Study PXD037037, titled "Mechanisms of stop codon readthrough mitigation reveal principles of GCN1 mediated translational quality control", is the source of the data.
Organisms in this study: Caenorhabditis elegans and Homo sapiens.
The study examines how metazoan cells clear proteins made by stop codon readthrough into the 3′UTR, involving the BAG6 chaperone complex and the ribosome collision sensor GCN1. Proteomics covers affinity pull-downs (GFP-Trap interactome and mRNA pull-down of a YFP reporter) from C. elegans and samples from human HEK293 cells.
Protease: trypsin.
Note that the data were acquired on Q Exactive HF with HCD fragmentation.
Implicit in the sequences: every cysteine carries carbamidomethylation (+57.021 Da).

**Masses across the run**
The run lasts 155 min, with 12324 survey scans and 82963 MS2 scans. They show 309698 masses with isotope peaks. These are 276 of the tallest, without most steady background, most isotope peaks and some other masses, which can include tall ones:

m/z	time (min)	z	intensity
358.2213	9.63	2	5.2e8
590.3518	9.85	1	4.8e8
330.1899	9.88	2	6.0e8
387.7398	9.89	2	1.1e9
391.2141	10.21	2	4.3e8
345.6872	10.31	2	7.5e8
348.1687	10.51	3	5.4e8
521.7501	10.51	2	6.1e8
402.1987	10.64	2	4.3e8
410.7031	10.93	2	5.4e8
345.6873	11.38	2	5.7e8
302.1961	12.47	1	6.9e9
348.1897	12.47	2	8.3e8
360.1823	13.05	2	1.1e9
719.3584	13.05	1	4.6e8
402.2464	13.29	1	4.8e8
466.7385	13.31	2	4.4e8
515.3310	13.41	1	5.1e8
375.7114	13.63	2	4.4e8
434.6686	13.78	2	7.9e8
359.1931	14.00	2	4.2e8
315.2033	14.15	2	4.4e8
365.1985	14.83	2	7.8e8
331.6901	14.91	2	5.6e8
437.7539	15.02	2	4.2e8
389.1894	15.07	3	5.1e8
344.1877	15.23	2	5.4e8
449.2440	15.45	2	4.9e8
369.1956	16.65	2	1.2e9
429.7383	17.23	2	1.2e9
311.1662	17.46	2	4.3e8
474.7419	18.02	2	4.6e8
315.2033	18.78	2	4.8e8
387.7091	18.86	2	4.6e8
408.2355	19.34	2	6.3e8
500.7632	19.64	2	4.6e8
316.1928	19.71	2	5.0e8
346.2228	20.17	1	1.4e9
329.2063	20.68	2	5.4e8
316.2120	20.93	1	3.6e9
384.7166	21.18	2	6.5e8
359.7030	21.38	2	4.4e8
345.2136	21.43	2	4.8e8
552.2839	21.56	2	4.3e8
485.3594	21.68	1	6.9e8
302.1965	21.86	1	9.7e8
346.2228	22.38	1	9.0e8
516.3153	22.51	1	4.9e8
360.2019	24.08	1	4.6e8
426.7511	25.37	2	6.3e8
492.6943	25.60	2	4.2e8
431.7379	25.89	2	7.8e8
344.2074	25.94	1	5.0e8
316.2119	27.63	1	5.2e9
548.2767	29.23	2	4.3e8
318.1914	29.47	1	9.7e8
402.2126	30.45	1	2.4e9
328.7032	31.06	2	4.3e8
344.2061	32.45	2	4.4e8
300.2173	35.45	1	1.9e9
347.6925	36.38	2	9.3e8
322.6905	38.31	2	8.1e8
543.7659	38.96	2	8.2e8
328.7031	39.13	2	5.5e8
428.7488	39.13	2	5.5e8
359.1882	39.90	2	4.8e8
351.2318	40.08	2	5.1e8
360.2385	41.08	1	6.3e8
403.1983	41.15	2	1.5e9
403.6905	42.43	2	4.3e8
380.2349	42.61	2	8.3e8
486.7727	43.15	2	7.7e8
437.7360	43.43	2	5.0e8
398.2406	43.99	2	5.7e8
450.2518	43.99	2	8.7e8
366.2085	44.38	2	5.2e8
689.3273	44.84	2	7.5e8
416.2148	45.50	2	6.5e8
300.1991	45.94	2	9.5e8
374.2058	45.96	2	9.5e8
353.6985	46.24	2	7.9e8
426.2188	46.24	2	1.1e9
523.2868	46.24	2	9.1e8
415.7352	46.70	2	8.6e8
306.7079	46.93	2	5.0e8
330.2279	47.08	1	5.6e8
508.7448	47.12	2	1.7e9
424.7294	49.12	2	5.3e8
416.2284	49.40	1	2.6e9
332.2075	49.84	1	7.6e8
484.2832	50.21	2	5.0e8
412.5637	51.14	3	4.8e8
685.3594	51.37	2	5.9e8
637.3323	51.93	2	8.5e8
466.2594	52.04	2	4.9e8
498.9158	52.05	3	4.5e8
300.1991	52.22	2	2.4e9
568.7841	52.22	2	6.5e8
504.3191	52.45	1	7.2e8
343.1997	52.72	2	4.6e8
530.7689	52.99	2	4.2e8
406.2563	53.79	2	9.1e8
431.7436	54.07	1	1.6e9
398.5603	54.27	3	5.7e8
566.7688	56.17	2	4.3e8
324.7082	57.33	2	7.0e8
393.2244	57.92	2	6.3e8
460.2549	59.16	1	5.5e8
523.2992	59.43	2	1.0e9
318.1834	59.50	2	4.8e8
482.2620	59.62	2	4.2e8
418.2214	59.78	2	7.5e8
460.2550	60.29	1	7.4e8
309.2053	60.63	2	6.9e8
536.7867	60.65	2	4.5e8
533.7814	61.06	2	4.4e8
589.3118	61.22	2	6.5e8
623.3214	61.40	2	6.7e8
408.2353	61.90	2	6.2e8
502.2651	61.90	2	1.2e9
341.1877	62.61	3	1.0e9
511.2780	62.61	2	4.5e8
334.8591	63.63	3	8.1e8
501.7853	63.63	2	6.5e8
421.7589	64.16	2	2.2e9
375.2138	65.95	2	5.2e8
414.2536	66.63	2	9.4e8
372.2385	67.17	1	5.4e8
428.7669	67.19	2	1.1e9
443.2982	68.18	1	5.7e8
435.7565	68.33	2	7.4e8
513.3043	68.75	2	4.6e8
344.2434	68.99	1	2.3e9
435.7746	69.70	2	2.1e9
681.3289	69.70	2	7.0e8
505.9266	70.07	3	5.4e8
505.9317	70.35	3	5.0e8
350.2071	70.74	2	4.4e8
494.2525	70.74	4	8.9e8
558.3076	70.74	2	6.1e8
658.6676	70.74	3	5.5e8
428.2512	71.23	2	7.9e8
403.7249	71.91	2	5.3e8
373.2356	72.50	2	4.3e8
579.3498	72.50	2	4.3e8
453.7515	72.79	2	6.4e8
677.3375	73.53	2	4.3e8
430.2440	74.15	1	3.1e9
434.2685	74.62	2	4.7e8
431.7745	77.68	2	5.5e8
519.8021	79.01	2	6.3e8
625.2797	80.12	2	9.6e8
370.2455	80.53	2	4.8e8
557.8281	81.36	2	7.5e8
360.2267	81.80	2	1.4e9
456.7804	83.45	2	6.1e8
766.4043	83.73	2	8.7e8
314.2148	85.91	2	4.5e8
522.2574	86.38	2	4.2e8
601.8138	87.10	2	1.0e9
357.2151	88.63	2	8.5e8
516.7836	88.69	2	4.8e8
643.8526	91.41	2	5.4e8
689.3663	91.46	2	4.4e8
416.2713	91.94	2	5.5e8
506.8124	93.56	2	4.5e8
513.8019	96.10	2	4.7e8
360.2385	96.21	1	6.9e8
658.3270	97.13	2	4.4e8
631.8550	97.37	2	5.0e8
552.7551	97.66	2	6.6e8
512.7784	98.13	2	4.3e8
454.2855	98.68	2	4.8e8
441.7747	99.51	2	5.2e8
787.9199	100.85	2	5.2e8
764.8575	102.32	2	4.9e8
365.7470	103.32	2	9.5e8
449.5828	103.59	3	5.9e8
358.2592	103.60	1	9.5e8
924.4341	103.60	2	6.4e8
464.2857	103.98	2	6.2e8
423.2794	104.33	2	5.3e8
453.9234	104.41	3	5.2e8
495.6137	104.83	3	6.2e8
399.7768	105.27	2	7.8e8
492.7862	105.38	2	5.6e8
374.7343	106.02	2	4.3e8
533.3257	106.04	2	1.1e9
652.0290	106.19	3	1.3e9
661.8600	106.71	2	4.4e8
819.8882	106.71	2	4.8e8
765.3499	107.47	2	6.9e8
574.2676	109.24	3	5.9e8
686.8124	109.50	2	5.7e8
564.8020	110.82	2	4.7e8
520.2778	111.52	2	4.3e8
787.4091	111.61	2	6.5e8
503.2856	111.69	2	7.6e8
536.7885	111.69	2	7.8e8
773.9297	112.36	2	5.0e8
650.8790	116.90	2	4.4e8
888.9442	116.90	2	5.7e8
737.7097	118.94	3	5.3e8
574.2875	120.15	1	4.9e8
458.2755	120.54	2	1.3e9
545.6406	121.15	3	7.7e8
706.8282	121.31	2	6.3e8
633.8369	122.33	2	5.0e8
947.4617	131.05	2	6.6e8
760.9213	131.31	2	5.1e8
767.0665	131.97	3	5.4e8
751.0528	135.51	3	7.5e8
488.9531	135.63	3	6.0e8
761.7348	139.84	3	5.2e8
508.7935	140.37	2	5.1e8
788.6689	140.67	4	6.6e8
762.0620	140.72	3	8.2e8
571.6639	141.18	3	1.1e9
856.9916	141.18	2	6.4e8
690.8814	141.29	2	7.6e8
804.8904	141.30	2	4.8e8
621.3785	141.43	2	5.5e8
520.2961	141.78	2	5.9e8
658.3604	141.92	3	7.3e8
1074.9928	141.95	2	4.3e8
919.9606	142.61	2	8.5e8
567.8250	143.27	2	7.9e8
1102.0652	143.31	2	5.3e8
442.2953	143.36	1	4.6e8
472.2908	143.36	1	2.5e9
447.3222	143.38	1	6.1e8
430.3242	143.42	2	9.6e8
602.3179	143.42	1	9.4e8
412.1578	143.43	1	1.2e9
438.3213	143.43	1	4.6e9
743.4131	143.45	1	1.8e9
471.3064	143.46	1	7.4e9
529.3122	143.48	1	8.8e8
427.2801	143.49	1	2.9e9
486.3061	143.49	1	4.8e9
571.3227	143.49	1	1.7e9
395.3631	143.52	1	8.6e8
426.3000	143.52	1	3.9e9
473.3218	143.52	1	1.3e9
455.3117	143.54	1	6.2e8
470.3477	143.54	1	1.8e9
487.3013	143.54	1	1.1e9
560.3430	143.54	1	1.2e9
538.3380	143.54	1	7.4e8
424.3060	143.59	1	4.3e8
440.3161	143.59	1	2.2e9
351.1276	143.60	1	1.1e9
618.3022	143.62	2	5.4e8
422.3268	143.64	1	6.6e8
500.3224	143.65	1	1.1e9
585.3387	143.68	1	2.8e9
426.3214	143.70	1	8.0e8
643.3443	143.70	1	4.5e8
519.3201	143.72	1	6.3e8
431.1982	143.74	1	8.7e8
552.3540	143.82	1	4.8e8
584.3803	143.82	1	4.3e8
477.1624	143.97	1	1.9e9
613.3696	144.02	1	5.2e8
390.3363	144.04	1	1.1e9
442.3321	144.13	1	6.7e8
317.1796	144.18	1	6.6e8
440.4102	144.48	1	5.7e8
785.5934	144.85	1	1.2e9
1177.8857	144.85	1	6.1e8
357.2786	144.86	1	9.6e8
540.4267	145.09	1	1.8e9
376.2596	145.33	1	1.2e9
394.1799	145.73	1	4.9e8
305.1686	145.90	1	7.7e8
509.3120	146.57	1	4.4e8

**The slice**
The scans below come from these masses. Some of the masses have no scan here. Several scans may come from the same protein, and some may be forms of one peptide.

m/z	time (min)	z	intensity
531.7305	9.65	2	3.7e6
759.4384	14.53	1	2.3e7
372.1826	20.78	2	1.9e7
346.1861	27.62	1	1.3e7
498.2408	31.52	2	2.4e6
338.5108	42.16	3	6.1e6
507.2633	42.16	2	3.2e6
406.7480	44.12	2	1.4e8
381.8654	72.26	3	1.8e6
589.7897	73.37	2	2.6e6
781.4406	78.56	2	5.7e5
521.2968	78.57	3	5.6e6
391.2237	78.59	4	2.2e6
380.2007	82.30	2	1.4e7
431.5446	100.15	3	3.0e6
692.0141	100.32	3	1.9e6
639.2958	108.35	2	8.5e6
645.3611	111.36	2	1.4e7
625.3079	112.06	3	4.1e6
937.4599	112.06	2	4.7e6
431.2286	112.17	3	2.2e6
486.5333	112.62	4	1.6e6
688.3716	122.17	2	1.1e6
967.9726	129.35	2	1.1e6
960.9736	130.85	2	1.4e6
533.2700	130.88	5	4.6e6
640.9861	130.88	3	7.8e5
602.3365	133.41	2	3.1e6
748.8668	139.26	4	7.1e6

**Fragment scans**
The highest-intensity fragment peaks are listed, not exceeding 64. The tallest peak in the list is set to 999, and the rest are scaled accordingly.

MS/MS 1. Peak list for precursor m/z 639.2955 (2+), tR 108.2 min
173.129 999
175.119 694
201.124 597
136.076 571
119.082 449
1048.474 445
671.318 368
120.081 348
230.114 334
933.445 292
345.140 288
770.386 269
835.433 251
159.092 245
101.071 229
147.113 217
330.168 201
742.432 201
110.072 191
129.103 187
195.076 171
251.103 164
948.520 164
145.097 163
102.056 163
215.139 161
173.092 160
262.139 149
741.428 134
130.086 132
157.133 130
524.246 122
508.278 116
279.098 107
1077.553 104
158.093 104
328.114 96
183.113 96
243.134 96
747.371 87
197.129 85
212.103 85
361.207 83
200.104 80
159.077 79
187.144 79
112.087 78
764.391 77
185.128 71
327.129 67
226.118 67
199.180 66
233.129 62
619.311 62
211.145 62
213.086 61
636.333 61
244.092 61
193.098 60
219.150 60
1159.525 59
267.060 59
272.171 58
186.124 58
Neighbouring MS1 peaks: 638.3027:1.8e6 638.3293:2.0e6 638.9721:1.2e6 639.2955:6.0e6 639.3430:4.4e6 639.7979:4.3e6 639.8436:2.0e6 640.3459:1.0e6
Peptide: TQDYVFSFDR (99%)
Identified fragments:
mz,ion
175.119,y1
524.246,y4
671.318,y5
770.386,y6
933.445,y7
1048.474,y8
230.114,b2
345.140,b3
158.093,y1-NH3
212.103,b2-H2O
213.086,b2-NH3
327.129,b3-H2O
328.114,b3-NH3
101.071,imm Q
112.087,imm R-NH3
120.081,imm F
136.076,imm Y

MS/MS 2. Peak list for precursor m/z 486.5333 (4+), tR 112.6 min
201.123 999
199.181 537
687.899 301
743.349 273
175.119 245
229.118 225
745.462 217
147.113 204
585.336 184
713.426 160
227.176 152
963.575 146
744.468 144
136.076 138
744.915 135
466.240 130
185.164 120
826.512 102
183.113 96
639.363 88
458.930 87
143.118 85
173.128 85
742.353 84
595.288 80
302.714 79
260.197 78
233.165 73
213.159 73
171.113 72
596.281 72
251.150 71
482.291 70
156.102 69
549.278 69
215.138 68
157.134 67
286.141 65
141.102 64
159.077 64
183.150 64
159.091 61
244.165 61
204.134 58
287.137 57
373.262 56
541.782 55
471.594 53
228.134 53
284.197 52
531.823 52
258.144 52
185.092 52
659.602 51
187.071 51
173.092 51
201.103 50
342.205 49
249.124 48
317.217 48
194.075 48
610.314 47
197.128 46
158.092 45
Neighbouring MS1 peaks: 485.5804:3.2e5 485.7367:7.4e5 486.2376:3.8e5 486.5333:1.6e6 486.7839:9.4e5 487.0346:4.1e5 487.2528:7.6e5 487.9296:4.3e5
Peptide: ILDINPSQVHIKPDVVR (99%)
Identified fragments:
mz,ion
175.119,y1
373.262,y3
585.336,y5
713.426,y6
826.512,y7
963.575,y8
482.291,y8^2
531.823,y9^2
639.363,y11^2
687.899,y12^2
458.930,y12^3
744.915,y13^2
227.176,b2
342.205,b3
158.092,y1-NH3
199.181,a2
549.278,int. PSQVH

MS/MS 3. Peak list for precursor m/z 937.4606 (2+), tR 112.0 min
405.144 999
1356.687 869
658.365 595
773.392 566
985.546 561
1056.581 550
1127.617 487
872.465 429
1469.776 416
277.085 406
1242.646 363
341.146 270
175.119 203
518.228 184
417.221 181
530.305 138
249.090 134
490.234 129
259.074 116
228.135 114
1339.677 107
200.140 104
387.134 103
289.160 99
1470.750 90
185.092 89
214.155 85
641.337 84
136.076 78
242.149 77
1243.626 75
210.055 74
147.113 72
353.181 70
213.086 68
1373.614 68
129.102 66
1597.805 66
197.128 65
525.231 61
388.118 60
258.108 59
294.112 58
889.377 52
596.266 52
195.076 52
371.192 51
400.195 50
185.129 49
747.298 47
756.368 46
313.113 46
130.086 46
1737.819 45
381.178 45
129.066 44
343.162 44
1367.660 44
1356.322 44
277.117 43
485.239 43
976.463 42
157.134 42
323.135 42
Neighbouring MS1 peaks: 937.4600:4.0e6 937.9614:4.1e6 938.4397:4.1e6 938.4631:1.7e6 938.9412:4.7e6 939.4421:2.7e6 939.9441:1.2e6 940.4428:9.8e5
Peptide: M[Oxidation]EQINDAALVDQLQNR (99%)
Identified fragments:
mz,ion
175.119,y1
289.160,y2
417.221,y3
530.305,y4
658.365,y5
773.392,y6
872.465,y7
985.546,y8
1056.581,y9
1127.617,y10
1242.646,y11
1356.687,y12
1469.776,y13
277.085,b2
405.144,b3
518.228,b4
747.298,b6
889.377,b8
400.195,y3-NH3
641.337,y5-NH3
756.368,y6-NH3
213.086,b2-CH4SO
259.074,b2-H2O
341.146,b3-CH4SO
387.134,b3-H2O
388.118,b3-NH3
249.090,a2
490.234,a4
157.134,int. AL-CO
185.129,int. AL
200.140,int. IN-CO
214.155,int. QI-CO
228.135,int. IN
242.149,int. QI
258.108,int. EQ
343.162,int. IND
353.181,int. EQI-H2O
371.192,int. EQI
485.239,int. EQIN

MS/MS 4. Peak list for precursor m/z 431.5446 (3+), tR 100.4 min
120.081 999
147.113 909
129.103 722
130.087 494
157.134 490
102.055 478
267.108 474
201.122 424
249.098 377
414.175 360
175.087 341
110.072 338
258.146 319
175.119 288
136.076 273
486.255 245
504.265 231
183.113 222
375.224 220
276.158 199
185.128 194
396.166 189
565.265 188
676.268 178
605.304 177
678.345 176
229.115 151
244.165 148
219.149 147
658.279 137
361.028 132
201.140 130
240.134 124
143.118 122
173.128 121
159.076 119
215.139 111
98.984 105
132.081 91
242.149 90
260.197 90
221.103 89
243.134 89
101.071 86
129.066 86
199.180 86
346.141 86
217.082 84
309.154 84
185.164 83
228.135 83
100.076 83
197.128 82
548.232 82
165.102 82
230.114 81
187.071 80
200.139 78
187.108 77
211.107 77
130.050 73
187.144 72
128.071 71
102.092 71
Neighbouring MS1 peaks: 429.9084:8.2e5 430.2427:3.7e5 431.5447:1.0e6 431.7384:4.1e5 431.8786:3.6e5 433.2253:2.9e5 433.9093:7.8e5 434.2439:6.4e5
Peptide: EHFFDIEVEK (99%)
Identified fragments:
mz,ion
147.113,y1
276.158,y2
375.224,y3
504.265,y4
267.108,b2
414.175,b3
676.268,b5
129.103,y1-H2O
130.087,y1-NH3
258.146,y2-H2O
486.255,y4-H2O
249.098,b2-H2O
396.166,b3-H2O
102.055,a1
215.139,int. IE-CO
243.134,int. IE
110.072,imm H
120.081,imm F

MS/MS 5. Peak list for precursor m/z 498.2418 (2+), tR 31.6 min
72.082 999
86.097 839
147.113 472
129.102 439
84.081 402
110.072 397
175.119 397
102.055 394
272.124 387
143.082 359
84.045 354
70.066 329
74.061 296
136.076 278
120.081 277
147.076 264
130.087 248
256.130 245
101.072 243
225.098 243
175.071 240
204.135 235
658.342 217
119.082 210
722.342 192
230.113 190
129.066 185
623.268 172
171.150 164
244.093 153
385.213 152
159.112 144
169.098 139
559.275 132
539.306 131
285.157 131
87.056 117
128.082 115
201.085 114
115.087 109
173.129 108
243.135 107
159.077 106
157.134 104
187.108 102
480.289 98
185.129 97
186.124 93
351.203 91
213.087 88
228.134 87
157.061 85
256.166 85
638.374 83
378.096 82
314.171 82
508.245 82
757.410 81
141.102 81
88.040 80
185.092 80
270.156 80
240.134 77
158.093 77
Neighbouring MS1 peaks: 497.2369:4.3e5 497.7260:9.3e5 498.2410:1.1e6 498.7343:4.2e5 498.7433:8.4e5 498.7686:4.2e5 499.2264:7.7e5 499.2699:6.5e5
Peptide: SSVVDDM[Oxidation]VK (99%)
Identified fragments:
mz,ion
147.113,y1
508.245,y4
623.268,y5
722.342,y6
175.071,b2
129.102,y1-H2O
130.087,y1-NH3
559.275,y5-CH4SO
658.342,y6-CH4SO
757.410,y7-CH4SO
157.061,b2-H2O
256.130,b3-H2O
147.076,a2
314.171,int. VVD
378.096,int. DDM[Oxidation]
72.082,imm V
84.081,imm K-NH3
88.040,imm D

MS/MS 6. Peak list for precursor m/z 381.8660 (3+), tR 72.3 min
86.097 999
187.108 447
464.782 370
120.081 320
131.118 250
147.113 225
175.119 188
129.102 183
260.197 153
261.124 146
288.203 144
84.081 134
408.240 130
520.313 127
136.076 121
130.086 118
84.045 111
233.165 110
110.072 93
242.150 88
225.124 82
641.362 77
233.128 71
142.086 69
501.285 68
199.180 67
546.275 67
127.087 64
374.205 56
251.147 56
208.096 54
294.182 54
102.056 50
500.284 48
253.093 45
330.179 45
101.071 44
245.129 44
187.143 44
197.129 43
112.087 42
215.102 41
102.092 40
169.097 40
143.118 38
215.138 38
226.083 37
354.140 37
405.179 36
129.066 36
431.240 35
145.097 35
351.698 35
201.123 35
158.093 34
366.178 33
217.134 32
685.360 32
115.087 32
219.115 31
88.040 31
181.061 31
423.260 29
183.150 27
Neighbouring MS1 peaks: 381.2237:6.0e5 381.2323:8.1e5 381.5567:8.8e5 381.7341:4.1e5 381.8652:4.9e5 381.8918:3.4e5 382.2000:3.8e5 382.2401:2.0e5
Peptide: QNEILDHFK (99%)
Identified fragments:
mz,ion
147.113,y1
294.182,y2
431.240,y3
330.179,y5^2
129.102,y1-H2O
130.086,y1-NH3
226.083,b2-NH3
354.140,b3-H2O
101.071,a1
366.178,int. LDH
84.045,imm E-H2O
84.081,imm K-NH3
86.097,imm L/I
88.040,imm D
102.056,imm E
110.072,imm H
120.081,imm F

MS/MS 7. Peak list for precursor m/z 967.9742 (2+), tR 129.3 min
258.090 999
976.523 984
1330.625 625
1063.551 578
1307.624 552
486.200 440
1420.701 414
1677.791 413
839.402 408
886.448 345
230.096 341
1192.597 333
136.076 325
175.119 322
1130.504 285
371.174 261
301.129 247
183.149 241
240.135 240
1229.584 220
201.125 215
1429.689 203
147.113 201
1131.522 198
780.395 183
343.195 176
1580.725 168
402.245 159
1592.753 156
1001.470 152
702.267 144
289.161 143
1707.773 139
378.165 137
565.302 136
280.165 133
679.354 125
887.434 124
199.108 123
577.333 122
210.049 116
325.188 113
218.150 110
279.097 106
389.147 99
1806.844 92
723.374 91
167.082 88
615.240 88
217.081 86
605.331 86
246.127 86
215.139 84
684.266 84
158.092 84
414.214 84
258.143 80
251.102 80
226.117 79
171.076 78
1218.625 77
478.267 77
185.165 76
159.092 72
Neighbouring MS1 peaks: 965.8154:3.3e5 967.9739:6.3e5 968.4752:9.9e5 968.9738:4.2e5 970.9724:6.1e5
Peptide: KVDYVTVEDYGSSIFGR (90%)
Identified fragments:
mz,ion
175.119,y1
723.374,y7
886.448,y8
1001.470,y9
1130.504,y10
1229.584,y11
1330.625,y12
1429.689,y13
1592.753,y14
1707.773,y15
1806.844,y16
343.195,b3
605.331,b5
158.092,y1-NH3
325.188,b3-H2O
577.333,a5
378.165,int. VDY
136.076,imm Y

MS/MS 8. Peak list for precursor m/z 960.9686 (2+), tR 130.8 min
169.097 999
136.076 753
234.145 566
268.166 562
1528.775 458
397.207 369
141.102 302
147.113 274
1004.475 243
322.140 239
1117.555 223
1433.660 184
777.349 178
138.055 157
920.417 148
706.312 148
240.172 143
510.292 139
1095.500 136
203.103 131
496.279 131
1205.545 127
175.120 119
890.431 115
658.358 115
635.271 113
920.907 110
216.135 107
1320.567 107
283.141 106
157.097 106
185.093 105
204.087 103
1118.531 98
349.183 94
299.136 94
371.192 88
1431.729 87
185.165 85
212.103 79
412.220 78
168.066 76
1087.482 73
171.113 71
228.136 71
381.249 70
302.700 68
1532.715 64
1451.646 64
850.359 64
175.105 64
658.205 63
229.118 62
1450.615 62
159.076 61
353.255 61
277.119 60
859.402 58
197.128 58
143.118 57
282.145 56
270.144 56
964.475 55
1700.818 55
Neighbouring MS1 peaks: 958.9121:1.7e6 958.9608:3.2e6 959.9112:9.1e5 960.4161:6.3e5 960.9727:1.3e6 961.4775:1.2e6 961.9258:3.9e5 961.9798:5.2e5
Peptide: SAYAPSNLLNLAAGNDSSR (90%)
Identified fragments:
mz,ion
175.120,y1
349.183,y3
635.271,y6
706.312,y7
777.349,y8
890.431,y9
1004.475,y10
1117.555,y11
1431.729,y14
1528.775,y15
159.076,b2
322.140,b3
299.136,int. PSN
412.220,int. PSNL
136.076,imm Y

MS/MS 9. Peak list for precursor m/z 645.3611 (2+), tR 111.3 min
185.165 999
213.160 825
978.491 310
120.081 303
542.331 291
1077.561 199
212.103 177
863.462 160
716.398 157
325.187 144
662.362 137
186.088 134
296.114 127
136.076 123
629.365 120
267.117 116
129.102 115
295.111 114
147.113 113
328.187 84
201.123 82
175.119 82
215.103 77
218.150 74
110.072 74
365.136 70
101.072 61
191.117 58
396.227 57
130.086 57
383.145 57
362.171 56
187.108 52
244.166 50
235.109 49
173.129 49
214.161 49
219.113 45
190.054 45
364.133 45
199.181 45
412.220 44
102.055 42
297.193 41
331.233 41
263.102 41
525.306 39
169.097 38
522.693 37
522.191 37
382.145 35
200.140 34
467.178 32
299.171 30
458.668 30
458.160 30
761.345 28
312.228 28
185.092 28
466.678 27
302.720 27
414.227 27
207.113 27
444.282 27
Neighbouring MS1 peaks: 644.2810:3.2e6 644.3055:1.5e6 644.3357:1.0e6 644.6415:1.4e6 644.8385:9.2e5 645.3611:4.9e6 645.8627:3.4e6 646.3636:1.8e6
Peptide: VLVDFSSPNIAK (60%) or IVVDFSSPNIAK (35%)
The evidence is split between these peptides.
Identified fragments (best match):
mz,ion
147.113,y1
218.150,y2
331.233,y3
542.331,y5
629.365,y6
716.398,y7
863.462,y8
978.491,y9
1077.561,y10
213.160,b2
312.228,b3
129.102,y1-H2O
130.086,y1-NH3
200.140,y2-H2O
201.123,y2-NH3
525.306,y5-NH3
185.165,a2
185.092,int. SP
187.108,int. VD-CO
207.113,int. FS-CO
212.103,int. PN
215.103,int. VD
235.109,int. FS
263.102,int. DF
299.171,int. NIA
325.187,int. PNI
328.187,int. LVD
362.171,int. VDF
396.227,int. PNIA
412.220,int. SPNI
120.081,imm F
214.161,b2+i

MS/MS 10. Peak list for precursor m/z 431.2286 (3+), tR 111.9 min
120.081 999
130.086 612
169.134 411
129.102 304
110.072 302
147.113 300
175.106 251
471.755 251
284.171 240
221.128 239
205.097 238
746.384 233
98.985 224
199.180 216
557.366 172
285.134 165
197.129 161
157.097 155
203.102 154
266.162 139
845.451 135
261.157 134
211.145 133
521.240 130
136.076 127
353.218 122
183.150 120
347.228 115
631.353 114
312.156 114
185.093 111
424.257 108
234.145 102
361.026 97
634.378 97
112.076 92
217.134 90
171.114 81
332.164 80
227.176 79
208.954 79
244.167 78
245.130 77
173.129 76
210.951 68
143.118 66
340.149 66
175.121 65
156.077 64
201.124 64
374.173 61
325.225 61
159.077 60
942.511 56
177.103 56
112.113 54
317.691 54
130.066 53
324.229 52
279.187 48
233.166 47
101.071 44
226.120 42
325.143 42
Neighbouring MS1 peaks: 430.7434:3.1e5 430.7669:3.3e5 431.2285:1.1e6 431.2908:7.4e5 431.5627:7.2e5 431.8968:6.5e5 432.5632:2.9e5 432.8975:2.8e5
Peptide: TTFPVDSIFHK (99%)
Identified fragments:
mz,ion
147.113,y1
284.171,y2
631.353,y5
746.384,y6
845.451,y7
942.511,y8
471.755,y8^2
203.102,b2
129.102,y1-H2O
130.086,y1-NH3
266.162,y2-H2O
185.093,b2-H2O
332.164,b3-H2O
175.106,a2
169.134,int. PV-CO
173.129,int. SI-CO
197.129,int. PV
201.124,int. SI
217.134,int. FP-CO
245.130,int. FP
285.134,int. FH
312.156,int. PVD
110.072,imm H
120.081,imm F

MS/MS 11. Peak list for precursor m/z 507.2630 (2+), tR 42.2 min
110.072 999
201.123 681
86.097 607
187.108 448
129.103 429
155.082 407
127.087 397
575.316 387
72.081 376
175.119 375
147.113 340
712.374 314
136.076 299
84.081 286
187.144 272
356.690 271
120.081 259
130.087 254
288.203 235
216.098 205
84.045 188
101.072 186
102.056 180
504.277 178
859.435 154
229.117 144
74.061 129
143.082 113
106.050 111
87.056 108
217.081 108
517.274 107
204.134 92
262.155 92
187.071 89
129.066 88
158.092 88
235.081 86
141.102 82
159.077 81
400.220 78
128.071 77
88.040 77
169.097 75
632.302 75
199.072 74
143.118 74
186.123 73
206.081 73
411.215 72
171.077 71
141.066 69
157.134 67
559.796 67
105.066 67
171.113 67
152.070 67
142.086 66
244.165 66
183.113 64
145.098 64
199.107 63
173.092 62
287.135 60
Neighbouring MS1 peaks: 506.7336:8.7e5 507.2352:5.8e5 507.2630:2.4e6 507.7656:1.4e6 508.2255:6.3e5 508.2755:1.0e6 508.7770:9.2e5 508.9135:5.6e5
Peptide: GPFHASELR (99%)
Identified fragments:
mz,ion
175.119,y1
288.203,y2
504.277,y4
575.316,y5
712.374,y6
356.690,y6^2
859.435,y7
155.082,b2
158.092,y1-NH3
400.220,y3-NH3
127.087,a2
84.045,imm E-H2O
86.097,imm L/I
102.056,imm E
110.072,imm H
120.081,imm F

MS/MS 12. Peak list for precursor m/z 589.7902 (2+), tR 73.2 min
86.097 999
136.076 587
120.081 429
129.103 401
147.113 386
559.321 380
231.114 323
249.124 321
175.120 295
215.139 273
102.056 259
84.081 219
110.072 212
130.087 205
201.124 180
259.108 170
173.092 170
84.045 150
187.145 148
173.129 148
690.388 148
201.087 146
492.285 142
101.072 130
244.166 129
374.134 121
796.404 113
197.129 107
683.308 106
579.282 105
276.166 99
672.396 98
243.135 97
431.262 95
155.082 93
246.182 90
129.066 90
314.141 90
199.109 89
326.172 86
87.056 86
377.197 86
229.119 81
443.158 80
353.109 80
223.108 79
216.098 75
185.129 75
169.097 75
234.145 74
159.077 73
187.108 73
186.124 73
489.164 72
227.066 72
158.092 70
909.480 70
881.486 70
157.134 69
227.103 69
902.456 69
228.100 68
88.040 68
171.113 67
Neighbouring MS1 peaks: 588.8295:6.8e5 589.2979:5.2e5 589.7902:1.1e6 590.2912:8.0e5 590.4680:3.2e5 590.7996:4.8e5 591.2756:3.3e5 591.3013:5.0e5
Peptide: EFDDIGAANVK (99%)
Identified fragments:
mz,ion
147.113,y1
246.182,y2
431.262,y4
559.321,y6
902.456,y9
129.103,y1-H2O
130.087,y1-NH3
259.108,b2-H2O
374.134,b3-H2O
489.164,b4-H2O
102.056,a1
249.124,a2
84.045,imm E-H2O
84.081,imm K-NH3
86.097,imm L/I
87.056,imm N
88.040,imm D
120.081,imm F

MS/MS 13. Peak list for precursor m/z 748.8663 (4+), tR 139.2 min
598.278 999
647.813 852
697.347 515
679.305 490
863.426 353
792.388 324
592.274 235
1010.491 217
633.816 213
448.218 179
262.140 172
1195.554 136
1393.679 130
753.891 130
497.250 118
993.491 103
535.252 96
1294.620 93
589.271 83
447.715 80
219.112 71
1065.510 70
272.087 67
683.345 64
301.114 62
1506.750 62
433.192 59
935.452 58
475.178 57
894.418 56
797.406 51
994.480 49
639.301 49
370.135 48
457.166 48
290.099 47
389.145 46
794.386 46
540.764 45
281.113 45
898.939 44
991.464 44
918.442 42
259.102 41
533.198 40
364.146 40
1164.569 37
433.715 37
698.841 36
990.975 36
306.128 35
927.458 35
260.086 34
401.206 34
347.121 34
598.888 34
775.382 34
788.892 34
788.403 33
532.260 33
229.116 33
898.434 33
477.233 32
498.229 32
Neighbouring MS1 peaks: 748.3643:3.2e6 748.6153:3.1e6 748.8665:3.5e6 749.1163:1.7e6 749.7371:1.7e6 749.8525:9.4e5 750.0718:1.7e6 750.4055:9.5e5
Peptide: no peptide assigned
A peptide near this m/z would explain some peaks: SLTGHNHFVSDVVISSDGQFALSGSWDK (4+, m/z 748.37): y2 262.140, y3 448.218, y4 535.252, y5 592.274, y6 679.305, y7 792.388, y8 863.426, b8 894.418, b9 993.491, y9 1010.491, b11 1195.554, b12 1294.620, b13 1393.679

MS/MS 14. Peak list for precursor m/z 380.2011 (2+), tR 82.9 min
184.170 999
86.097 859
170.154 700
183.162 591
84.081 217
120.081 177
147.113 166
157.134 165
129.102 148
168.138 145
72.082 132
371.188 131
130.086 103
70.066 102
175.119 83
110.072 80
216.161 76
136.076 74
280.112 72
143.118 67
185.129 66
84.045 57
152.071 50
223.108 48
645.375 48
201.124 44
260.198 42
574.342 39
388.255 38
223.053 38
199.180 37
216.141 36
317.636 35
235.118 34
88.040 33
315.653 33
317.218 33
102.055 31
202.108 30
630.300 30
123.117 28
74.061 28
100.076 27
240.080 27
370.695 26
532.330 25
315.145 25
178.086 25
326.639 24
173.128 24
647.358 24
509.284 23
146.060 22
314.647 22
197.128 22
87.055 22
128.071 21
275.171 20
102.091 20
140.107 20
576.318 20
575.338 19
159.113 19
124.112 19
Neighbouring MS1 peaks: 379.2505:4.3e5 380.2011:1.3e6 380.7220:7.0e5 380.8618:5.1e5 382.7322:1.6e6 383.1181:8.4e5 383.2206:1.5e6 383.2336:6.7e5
Peptide: not identified

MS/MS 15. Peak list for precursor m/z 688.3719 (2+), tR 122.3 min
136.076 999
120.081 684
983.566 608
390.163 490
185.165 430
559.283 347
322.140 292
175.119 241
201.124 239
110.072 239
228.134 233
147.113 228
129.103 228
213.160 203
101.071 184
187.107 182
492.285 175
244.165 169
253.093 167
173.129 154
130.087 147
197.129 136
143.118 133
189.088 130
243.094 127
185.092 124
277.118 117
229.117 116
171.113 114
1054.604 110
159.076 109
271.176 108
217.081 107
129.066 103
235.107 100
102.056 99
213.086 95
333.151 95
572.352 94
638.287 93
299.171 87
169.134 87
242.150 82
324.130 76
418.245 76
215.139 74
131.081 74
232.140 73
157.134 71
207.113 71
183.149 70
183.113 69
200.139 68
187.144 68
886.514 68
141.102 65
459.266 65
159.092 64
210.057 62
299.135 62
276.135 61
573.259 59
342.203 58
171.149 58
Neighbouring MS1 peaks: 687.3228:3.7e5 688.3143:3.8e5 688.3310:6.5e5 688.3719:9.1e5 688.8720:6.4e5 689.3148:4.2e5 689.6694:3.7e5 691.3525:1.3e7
Peptide: SAYAPSNLLNLGR (99%)
Identified fragments:
mz,ion
175.119,y1
232.140,y2
459.266,y4
572.352,y5
886.514,y8
983.566,y9
492.285,y9^2
1054.604,y10
159.076,b2
322.140,b3
131.081,a2
299.135,int. PSN
136.076,imm Y

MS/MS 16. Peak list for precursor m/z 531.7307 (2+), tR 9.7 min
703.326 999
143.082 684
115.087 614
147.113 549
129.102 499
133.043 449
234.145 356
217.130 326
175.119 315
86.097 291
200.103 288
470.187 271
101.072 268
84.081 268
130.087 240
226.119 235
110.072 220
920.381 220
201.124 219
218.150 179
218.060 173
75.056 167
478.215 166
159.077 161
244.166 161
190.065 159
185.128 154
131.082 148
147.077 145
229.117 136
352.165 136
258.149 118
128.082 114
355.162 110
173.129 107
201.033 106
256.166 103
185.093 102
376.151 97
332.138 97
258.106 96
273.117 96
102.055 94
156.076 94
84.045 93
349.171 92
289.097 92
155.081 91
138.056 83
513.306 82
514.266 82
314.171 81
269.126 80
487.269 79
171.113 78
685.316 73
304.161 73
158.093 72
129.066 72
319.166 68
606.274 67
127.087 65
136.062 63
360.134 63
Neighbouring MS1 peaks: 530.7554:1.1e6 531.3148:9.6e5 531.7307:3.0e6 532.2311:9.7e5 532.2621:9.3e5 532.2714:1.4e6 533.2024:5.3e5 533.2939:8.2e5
Peptide: AAGCPQEDSK (99%)
Identified fragments:
mz,ion
147.113,y1
234.145,y2
349.171,y3
478.215,y4
606.274,y5
703.326,y6
352.165,y6^2
920.381,y8
143.082,b2
200.103,b3
360.134,b4
129.102,y1-H2O
130.087,y1-NH3
685.316,y6-H2O
115.087,a2
332.138,a4
289.097,int. AGC
355.162,int. PQE
470.187,int. PQED
84.045,imm E-H2O
84.081,imm K-NH3
101.072,imm Q
102.055,imm E
133.043,imm C(cam)

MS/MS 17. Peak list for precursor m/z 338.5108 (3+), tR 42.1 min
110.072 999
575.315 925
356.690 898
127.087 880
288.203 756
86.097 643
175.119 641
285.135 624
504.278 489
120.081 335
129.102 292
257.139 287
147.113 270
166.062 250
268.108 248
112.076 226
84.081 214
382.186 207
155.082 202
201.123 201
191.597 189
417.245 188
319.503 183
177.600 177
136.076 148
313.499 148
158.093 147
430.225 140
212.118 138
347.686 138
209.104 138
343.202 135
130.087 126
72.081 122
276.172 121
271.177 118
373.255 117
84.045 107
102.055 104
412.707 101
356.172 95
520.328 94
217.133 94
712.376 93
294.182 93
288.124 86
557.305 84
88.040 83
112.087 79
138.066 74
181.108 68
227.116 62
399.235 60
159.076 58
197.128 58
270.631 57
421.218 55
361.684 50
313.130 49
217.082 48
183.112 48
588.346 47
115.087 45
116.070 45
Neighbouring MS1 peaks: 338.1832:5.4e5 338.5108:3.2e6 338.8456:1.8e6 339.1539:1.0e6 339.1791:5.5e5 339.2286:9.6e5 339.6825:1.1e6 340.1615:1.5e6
The same neutral mass as scan 11, in a different charge state and at about the same time. The peaks in common include scan 11's b2, y1, y2, y4, y5, y6 and y6^2.
Peptide: GPFHASELR (99%)
Identified fragments:
mz,ion
175.119,y1
288.203,y2
417.245,y3
504.278,y4
575.315,y5
712.376,y6
356.690,y6^2
430.225,y7^2
319.503,y8^3
155.082,b2
158.093,y1-NH3
271.177,y2-NH3
399.235,y3-H2O
557.305,y5-H2O
347.686,y6-H2O^2
421.218,y7-H2O^2
127.087,a2
159.076,int. AS
181.108,int. HA-CO
209.104,int. HA
217.082,int. SE
257.139,int. FH-CO
285.135,int. FH
356.172,int. FHA
382.186,int. PFH
84.045,imm E-H2O
86.097,imm L/I
102.055,imm E
110.072,imm H
112.087,imm R-NH3
120.081,imm F

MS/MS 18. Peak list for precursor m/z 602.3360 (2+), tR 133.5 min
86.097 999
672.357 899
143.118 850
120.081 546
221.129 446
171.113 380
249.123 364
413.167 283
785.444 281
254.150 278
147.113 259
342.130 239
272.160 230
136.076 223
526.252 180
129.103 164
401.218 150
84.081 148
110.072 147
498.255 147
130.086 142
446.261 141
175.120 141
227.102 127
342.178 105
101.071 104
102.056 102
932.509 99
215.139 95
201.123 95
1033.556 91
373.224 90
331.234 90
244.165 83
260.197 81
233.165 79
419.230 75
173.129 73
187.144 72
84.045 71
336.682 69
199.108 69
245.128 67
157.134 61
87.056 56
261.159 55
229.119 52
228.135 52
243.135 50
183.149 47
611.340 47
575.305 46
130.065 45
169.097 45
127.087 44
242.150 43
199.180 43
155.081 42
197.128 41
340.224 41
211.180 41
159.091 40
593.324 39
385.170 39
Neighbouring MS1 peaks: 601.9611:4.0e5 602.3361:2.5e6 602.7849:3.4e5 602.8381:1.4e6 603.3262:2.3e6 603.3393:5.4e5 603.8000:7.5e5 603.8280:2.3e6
Peptide: GITFLPEDALK (99%)
Identified fragments:
mz,ion
147.113,y1
260.197,y2
331.234,y3
446.261,y4
575.305,y5
672.357,y6
336.682,y6^2
785.444,y7
932.509,y8
1033.556,y9
171.113,b2
272.160,b3
419.230,b4
129.103,y1-H2O
130.086,y1-NH3
254.150,b3-H2O
401.218,b4-H2O
143.118,a2
244.165,a3
593.324,prec-H2O^2
187.144,int. IT-CO
197.128,int. IT-H2O
199.108,int. PE-CO
215.139,int. IT
221.129,int. TF-CO
227.102,int. PE
233.165,int. FL-CO
249.123,int. TF
261.159,int. FL
342.130,int. PED
413.167,int. PEDA
526.252,int. PEDAL
84.045,imm E-H2O
84.081,imm K-NH3
86.097,imm L/I
102.056,imm E
120.081,imm F

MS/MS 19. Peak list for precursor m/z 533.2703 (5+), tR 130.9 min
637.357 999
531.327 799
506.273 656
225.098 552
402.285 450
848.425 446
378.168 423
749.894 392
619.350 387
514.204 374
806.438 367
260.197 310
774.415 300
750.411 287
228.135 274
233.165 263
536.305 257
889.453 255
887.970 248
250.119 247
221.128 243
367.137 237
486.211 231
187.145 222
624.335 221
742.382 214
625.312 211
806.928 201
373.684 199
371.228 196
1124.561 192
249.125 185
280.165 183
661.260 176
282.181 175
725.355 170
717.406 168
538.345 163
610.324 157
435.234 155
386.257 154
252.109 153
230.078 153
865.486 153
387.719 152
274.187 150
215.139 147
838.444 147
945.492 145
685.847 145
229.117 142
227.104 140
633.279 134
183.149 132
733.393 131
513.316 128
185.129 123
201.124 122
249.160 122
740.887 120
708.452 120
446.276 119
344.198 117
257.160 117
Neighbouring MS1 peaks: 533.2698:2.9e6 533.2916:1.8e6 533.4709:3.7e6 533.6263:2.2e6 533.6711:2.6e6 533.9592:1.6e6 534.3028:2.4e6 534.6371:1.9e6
Peptide: FDNHFINYLNRPEIDGWEVRK (99%)
Identified fragments:
mz,ion
402.285,y3
531.327,y4
717.406,y5
387.719,y6^2
889.453,y7
749.894,y12^2
806.438,y13^2
887.970,y14^2
514.204,b4
513.316,y4-H2O
257.160,y4-H2O^2
740.887,y12-H2O^2
486.211,a4
367.137,int. DNH

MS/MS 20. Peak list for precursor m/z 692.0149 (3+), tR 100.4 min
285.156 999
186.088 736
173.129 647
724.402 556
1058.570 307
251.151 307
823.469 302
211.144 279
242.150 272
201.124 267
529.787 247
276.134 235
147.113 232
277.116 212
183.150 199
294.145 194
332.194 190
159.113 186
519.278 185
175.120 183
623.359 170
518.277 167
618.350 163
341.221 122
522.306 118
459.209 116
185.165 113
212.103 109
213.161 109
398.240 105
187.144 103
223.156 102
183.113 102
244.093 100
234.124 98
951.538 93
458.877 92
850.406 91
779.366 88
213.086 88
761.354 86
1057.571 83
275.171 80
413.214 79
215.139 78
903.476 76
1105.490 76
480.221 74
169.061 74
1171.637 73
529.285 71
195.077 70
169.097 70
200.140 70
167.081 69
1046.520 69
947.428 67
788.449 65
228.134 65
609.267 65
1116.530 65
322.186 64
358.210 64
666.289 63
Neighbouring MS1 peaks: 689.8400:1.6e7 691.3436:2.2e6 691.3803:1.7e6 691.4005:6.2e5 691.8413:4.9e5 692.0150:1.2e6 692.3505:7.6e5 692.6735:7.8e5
Peptide: ENVHEGLADGTQVTTTVFR (99%)
Identified fragments:
mz,ion
175.120,y1
322.186,y2
522.306,y4
623.359,y5
724.402,y6
823.469,y7
951.538,y8
244.093,b2
480.221,b4
609.267,b5
666.289,b6
779.366,b7
850.406,b8
518.277,y9-NH3^2
761.354,b7-H2O
947.428,b9-H2O
1105.490,b11-H2O
242.150,int. GLA

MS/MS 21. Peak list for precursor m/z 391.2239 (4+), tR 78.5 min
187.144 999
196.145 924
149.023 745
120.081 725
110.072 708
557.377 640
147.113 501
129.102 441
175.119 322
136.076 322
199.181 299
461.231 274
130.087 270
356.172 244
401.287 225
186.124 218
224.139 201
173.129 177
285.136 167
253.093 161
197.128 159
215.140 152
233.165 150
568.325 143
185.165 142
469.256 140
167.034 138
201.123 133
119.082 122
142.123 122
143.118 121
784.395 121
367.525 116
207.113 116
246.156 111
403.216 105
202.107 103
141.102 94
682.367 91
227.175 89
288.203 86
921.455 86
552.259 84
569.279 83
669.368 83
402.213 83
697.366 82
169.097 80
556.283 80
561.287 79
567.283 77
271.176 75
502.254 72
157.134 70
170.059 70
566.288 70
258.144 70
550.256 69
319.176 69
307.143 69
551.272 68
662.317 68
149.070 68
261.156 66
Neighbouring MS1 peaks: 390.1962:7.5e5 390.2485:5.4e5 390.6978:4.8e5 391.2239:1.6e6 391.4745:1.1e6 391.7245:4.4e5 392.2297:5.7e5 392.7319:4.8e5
Peptide: TIILTVHDIGTNHK (99%)
Identified fragments:
mz,ion
147.113,y1
556.283,y5
669.368,y6
784.395,y7
921.455,y8
461.231,y8^2
561.287,y10^2
215.140,b2
129.102,y1-H2O
130.087,y1-NH3
502.254,y9-NH3^2
197.128,b2-H2O
187.144,a2
110.072,imm H

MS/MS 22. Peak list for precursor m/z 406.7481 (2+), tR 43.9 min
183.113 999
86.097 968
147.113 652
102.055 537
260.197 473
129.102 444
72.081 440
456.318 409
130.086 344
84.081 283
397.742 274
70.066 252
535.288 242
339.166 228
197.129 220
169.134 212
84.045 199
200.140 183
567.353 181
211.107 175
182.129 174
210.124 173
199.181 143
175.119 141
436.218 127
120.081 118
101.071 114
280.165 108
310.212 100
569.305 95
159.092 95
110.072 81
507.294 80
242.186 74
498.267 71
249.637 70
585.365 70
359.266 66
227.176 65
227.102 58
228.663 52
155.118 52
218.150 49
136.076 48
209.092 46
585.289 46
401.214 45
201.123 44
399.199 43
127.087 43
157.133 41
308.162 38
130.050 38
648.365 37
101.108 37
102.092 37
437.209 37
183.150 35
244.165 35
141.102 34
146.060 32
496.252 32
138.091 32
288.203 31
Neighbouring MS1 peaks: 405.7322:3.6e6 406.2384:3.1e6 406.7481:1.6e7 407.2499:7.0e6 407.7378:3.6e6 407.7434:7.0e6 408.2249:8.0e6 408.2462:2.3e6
Peptide: QVEPVLK (98%)
Identified fragments:
mz,ion
147.113,y1
260.197,y2
359.266,y3
456.318,y4
228.663,y4^2
585.365,y5
129.102,y1-H2O
130.086,y1-NH3
242.186,y2-H2O
567.353,y5-H2O
210.124,b2-H2O
211.107,b2-NH3
339.166,b3-H2O
436.218,b4-H2O
535.288,b5-H2O
648.365,b6-H2O
101.071,a1
200.140,a2
397.742,prec-H2O^2
169.134,int. PV-CO
197.129,int. PV
209.092,int. EP-H2O
227.102,int. EP
310.212,int. PVL
70.066,imm P
72.081,imm V
84.045,imm E-H2O
84.081,imm K-NH3
86.097,imm L/I
101.108,imm K
102.055,imm E

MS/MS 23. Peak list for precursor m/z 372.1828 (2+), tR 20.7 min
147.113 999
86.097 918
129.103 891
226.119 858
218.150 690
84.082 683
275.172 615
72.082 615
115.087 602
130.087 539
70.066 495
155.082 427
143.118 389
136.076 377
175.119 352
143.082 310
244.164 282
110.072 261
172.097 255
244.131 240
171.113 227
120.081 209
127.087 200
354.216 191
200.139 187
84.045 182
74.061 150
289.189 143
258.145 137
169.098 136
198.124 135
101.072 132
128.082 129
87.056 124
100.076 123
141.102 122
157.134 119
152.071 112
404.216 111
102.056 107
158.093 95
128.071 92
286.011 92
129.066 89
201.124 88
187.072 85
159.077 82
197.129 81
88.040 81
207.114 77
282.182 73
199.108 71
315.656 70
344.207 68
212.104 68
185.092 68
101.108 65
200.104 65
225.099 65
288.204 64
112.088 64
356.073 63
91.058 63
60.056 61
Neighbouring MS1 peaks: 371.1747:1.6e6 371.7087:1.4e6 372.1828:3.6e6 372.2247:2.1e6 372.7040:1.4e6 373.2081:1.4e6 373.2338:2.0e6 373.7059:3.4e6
Peptide: unassigned

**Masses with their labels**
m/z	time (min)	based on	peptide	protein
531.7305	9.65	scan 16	AAGCPQEDSK	cest-17
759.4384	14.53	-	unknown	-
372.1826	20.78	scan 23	unknown	-
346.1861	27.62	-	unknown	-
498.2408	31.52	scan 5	SSVVDDM[Oxidation]VK	inos-1
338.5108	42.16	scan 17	GPFHASELR	cest-17
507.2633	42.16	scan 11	GPFHASELR	cest-17
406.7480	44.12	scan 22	QVEPVLK	cox-5A
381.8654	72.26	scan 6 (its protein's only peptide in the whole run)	QNEILDHFK	Cation efflux protein cytoplasmic domain-containing protein (Q20864) (rests on one peptide)
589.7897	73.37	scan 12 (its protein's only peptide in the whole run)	EFDDIGAANVK	atg-4.1 (rests on one peptide)
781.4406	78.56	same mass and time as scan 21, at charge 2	TIILTVHDIGTNHK	ZK1073.1
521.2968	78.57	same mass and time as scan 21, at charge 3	TIILTVHDIGTNHK	ZK1073.1
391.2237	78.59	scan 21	TIILTVHDIGTNHK	ZK1073.1
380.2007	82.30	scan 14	unknown	-
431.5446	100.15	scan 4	EHFFDIEVEK	C27H6.8
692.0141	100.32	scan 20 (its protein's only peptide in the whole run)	ENVHEGLADGTQVTTTVFR	C17E7.9 (rests on one peptide)
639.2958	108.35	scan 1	TQDYVFSFDR	rars-1
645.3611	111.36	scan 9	VLVDFSSPNIAK (uncertain)	rars-1 (or a close relative), if the peptide is right
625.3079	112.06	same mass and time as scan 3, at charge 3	M[Oxidation]EQINDAALVDQLQNR	pqn-70
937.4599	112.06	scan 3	M[Oxidation]EQINDAALVDQLQNR	pqn-70
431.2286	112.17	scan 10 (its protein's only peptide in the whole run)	TTFPVDSIFHK	Potassium channel tetramerisation-type BTB domain-containing protein (Q9N5S5) (rests on one peptide)
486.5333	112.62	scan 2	ILDINPSQVHIKPDVVR	DUF7753 domain-containing protein (O17065)
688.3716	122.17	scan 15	SAYAPSNLLNLGR	a variant or close relative of cup-5
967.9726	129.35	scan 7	KVDYVTVEDYGSSIFGR	rars-1
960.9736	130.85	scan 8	SAYAPSNLLNLAAGNDSSR	cup-5
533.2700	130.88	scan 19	FDNHFINYLNRPEIDGWEVRK	cox-5A
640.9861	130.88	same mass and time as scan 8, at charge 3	SAYAPSNLLNLAAGNDSSR	cup-5
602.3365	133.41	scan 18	GITFLPEDALK	cup-5
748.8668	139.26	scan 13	unknown	-

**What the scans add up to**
- Scans 1 and 7: 2 peptides of Probable arginine--tRNA ligase, cytoplasmic (rars-1, Q19825). These scans cover residues 116-132 and 567-576 of its 713 residues. Scan 9 may belong here too.
- Scans 8, 15 and 18: 3 peptides of CUP-5L (cup-5, Q8T666) or of its close relatives.
- Scans 11, 16 and 17: 2 peptides of Carboxylic ester hydrolase (cest-17, Q21266). These scans cover residues 260-269 and 458-466 of its 571 residues.
- Scans 19 and 22: 2 peptides of Cytochrome c oxidase subunit 5A, mitochondrial (cox-5A, P55954). These scans cover residues 44-64 and 124-130 of its 174 residues.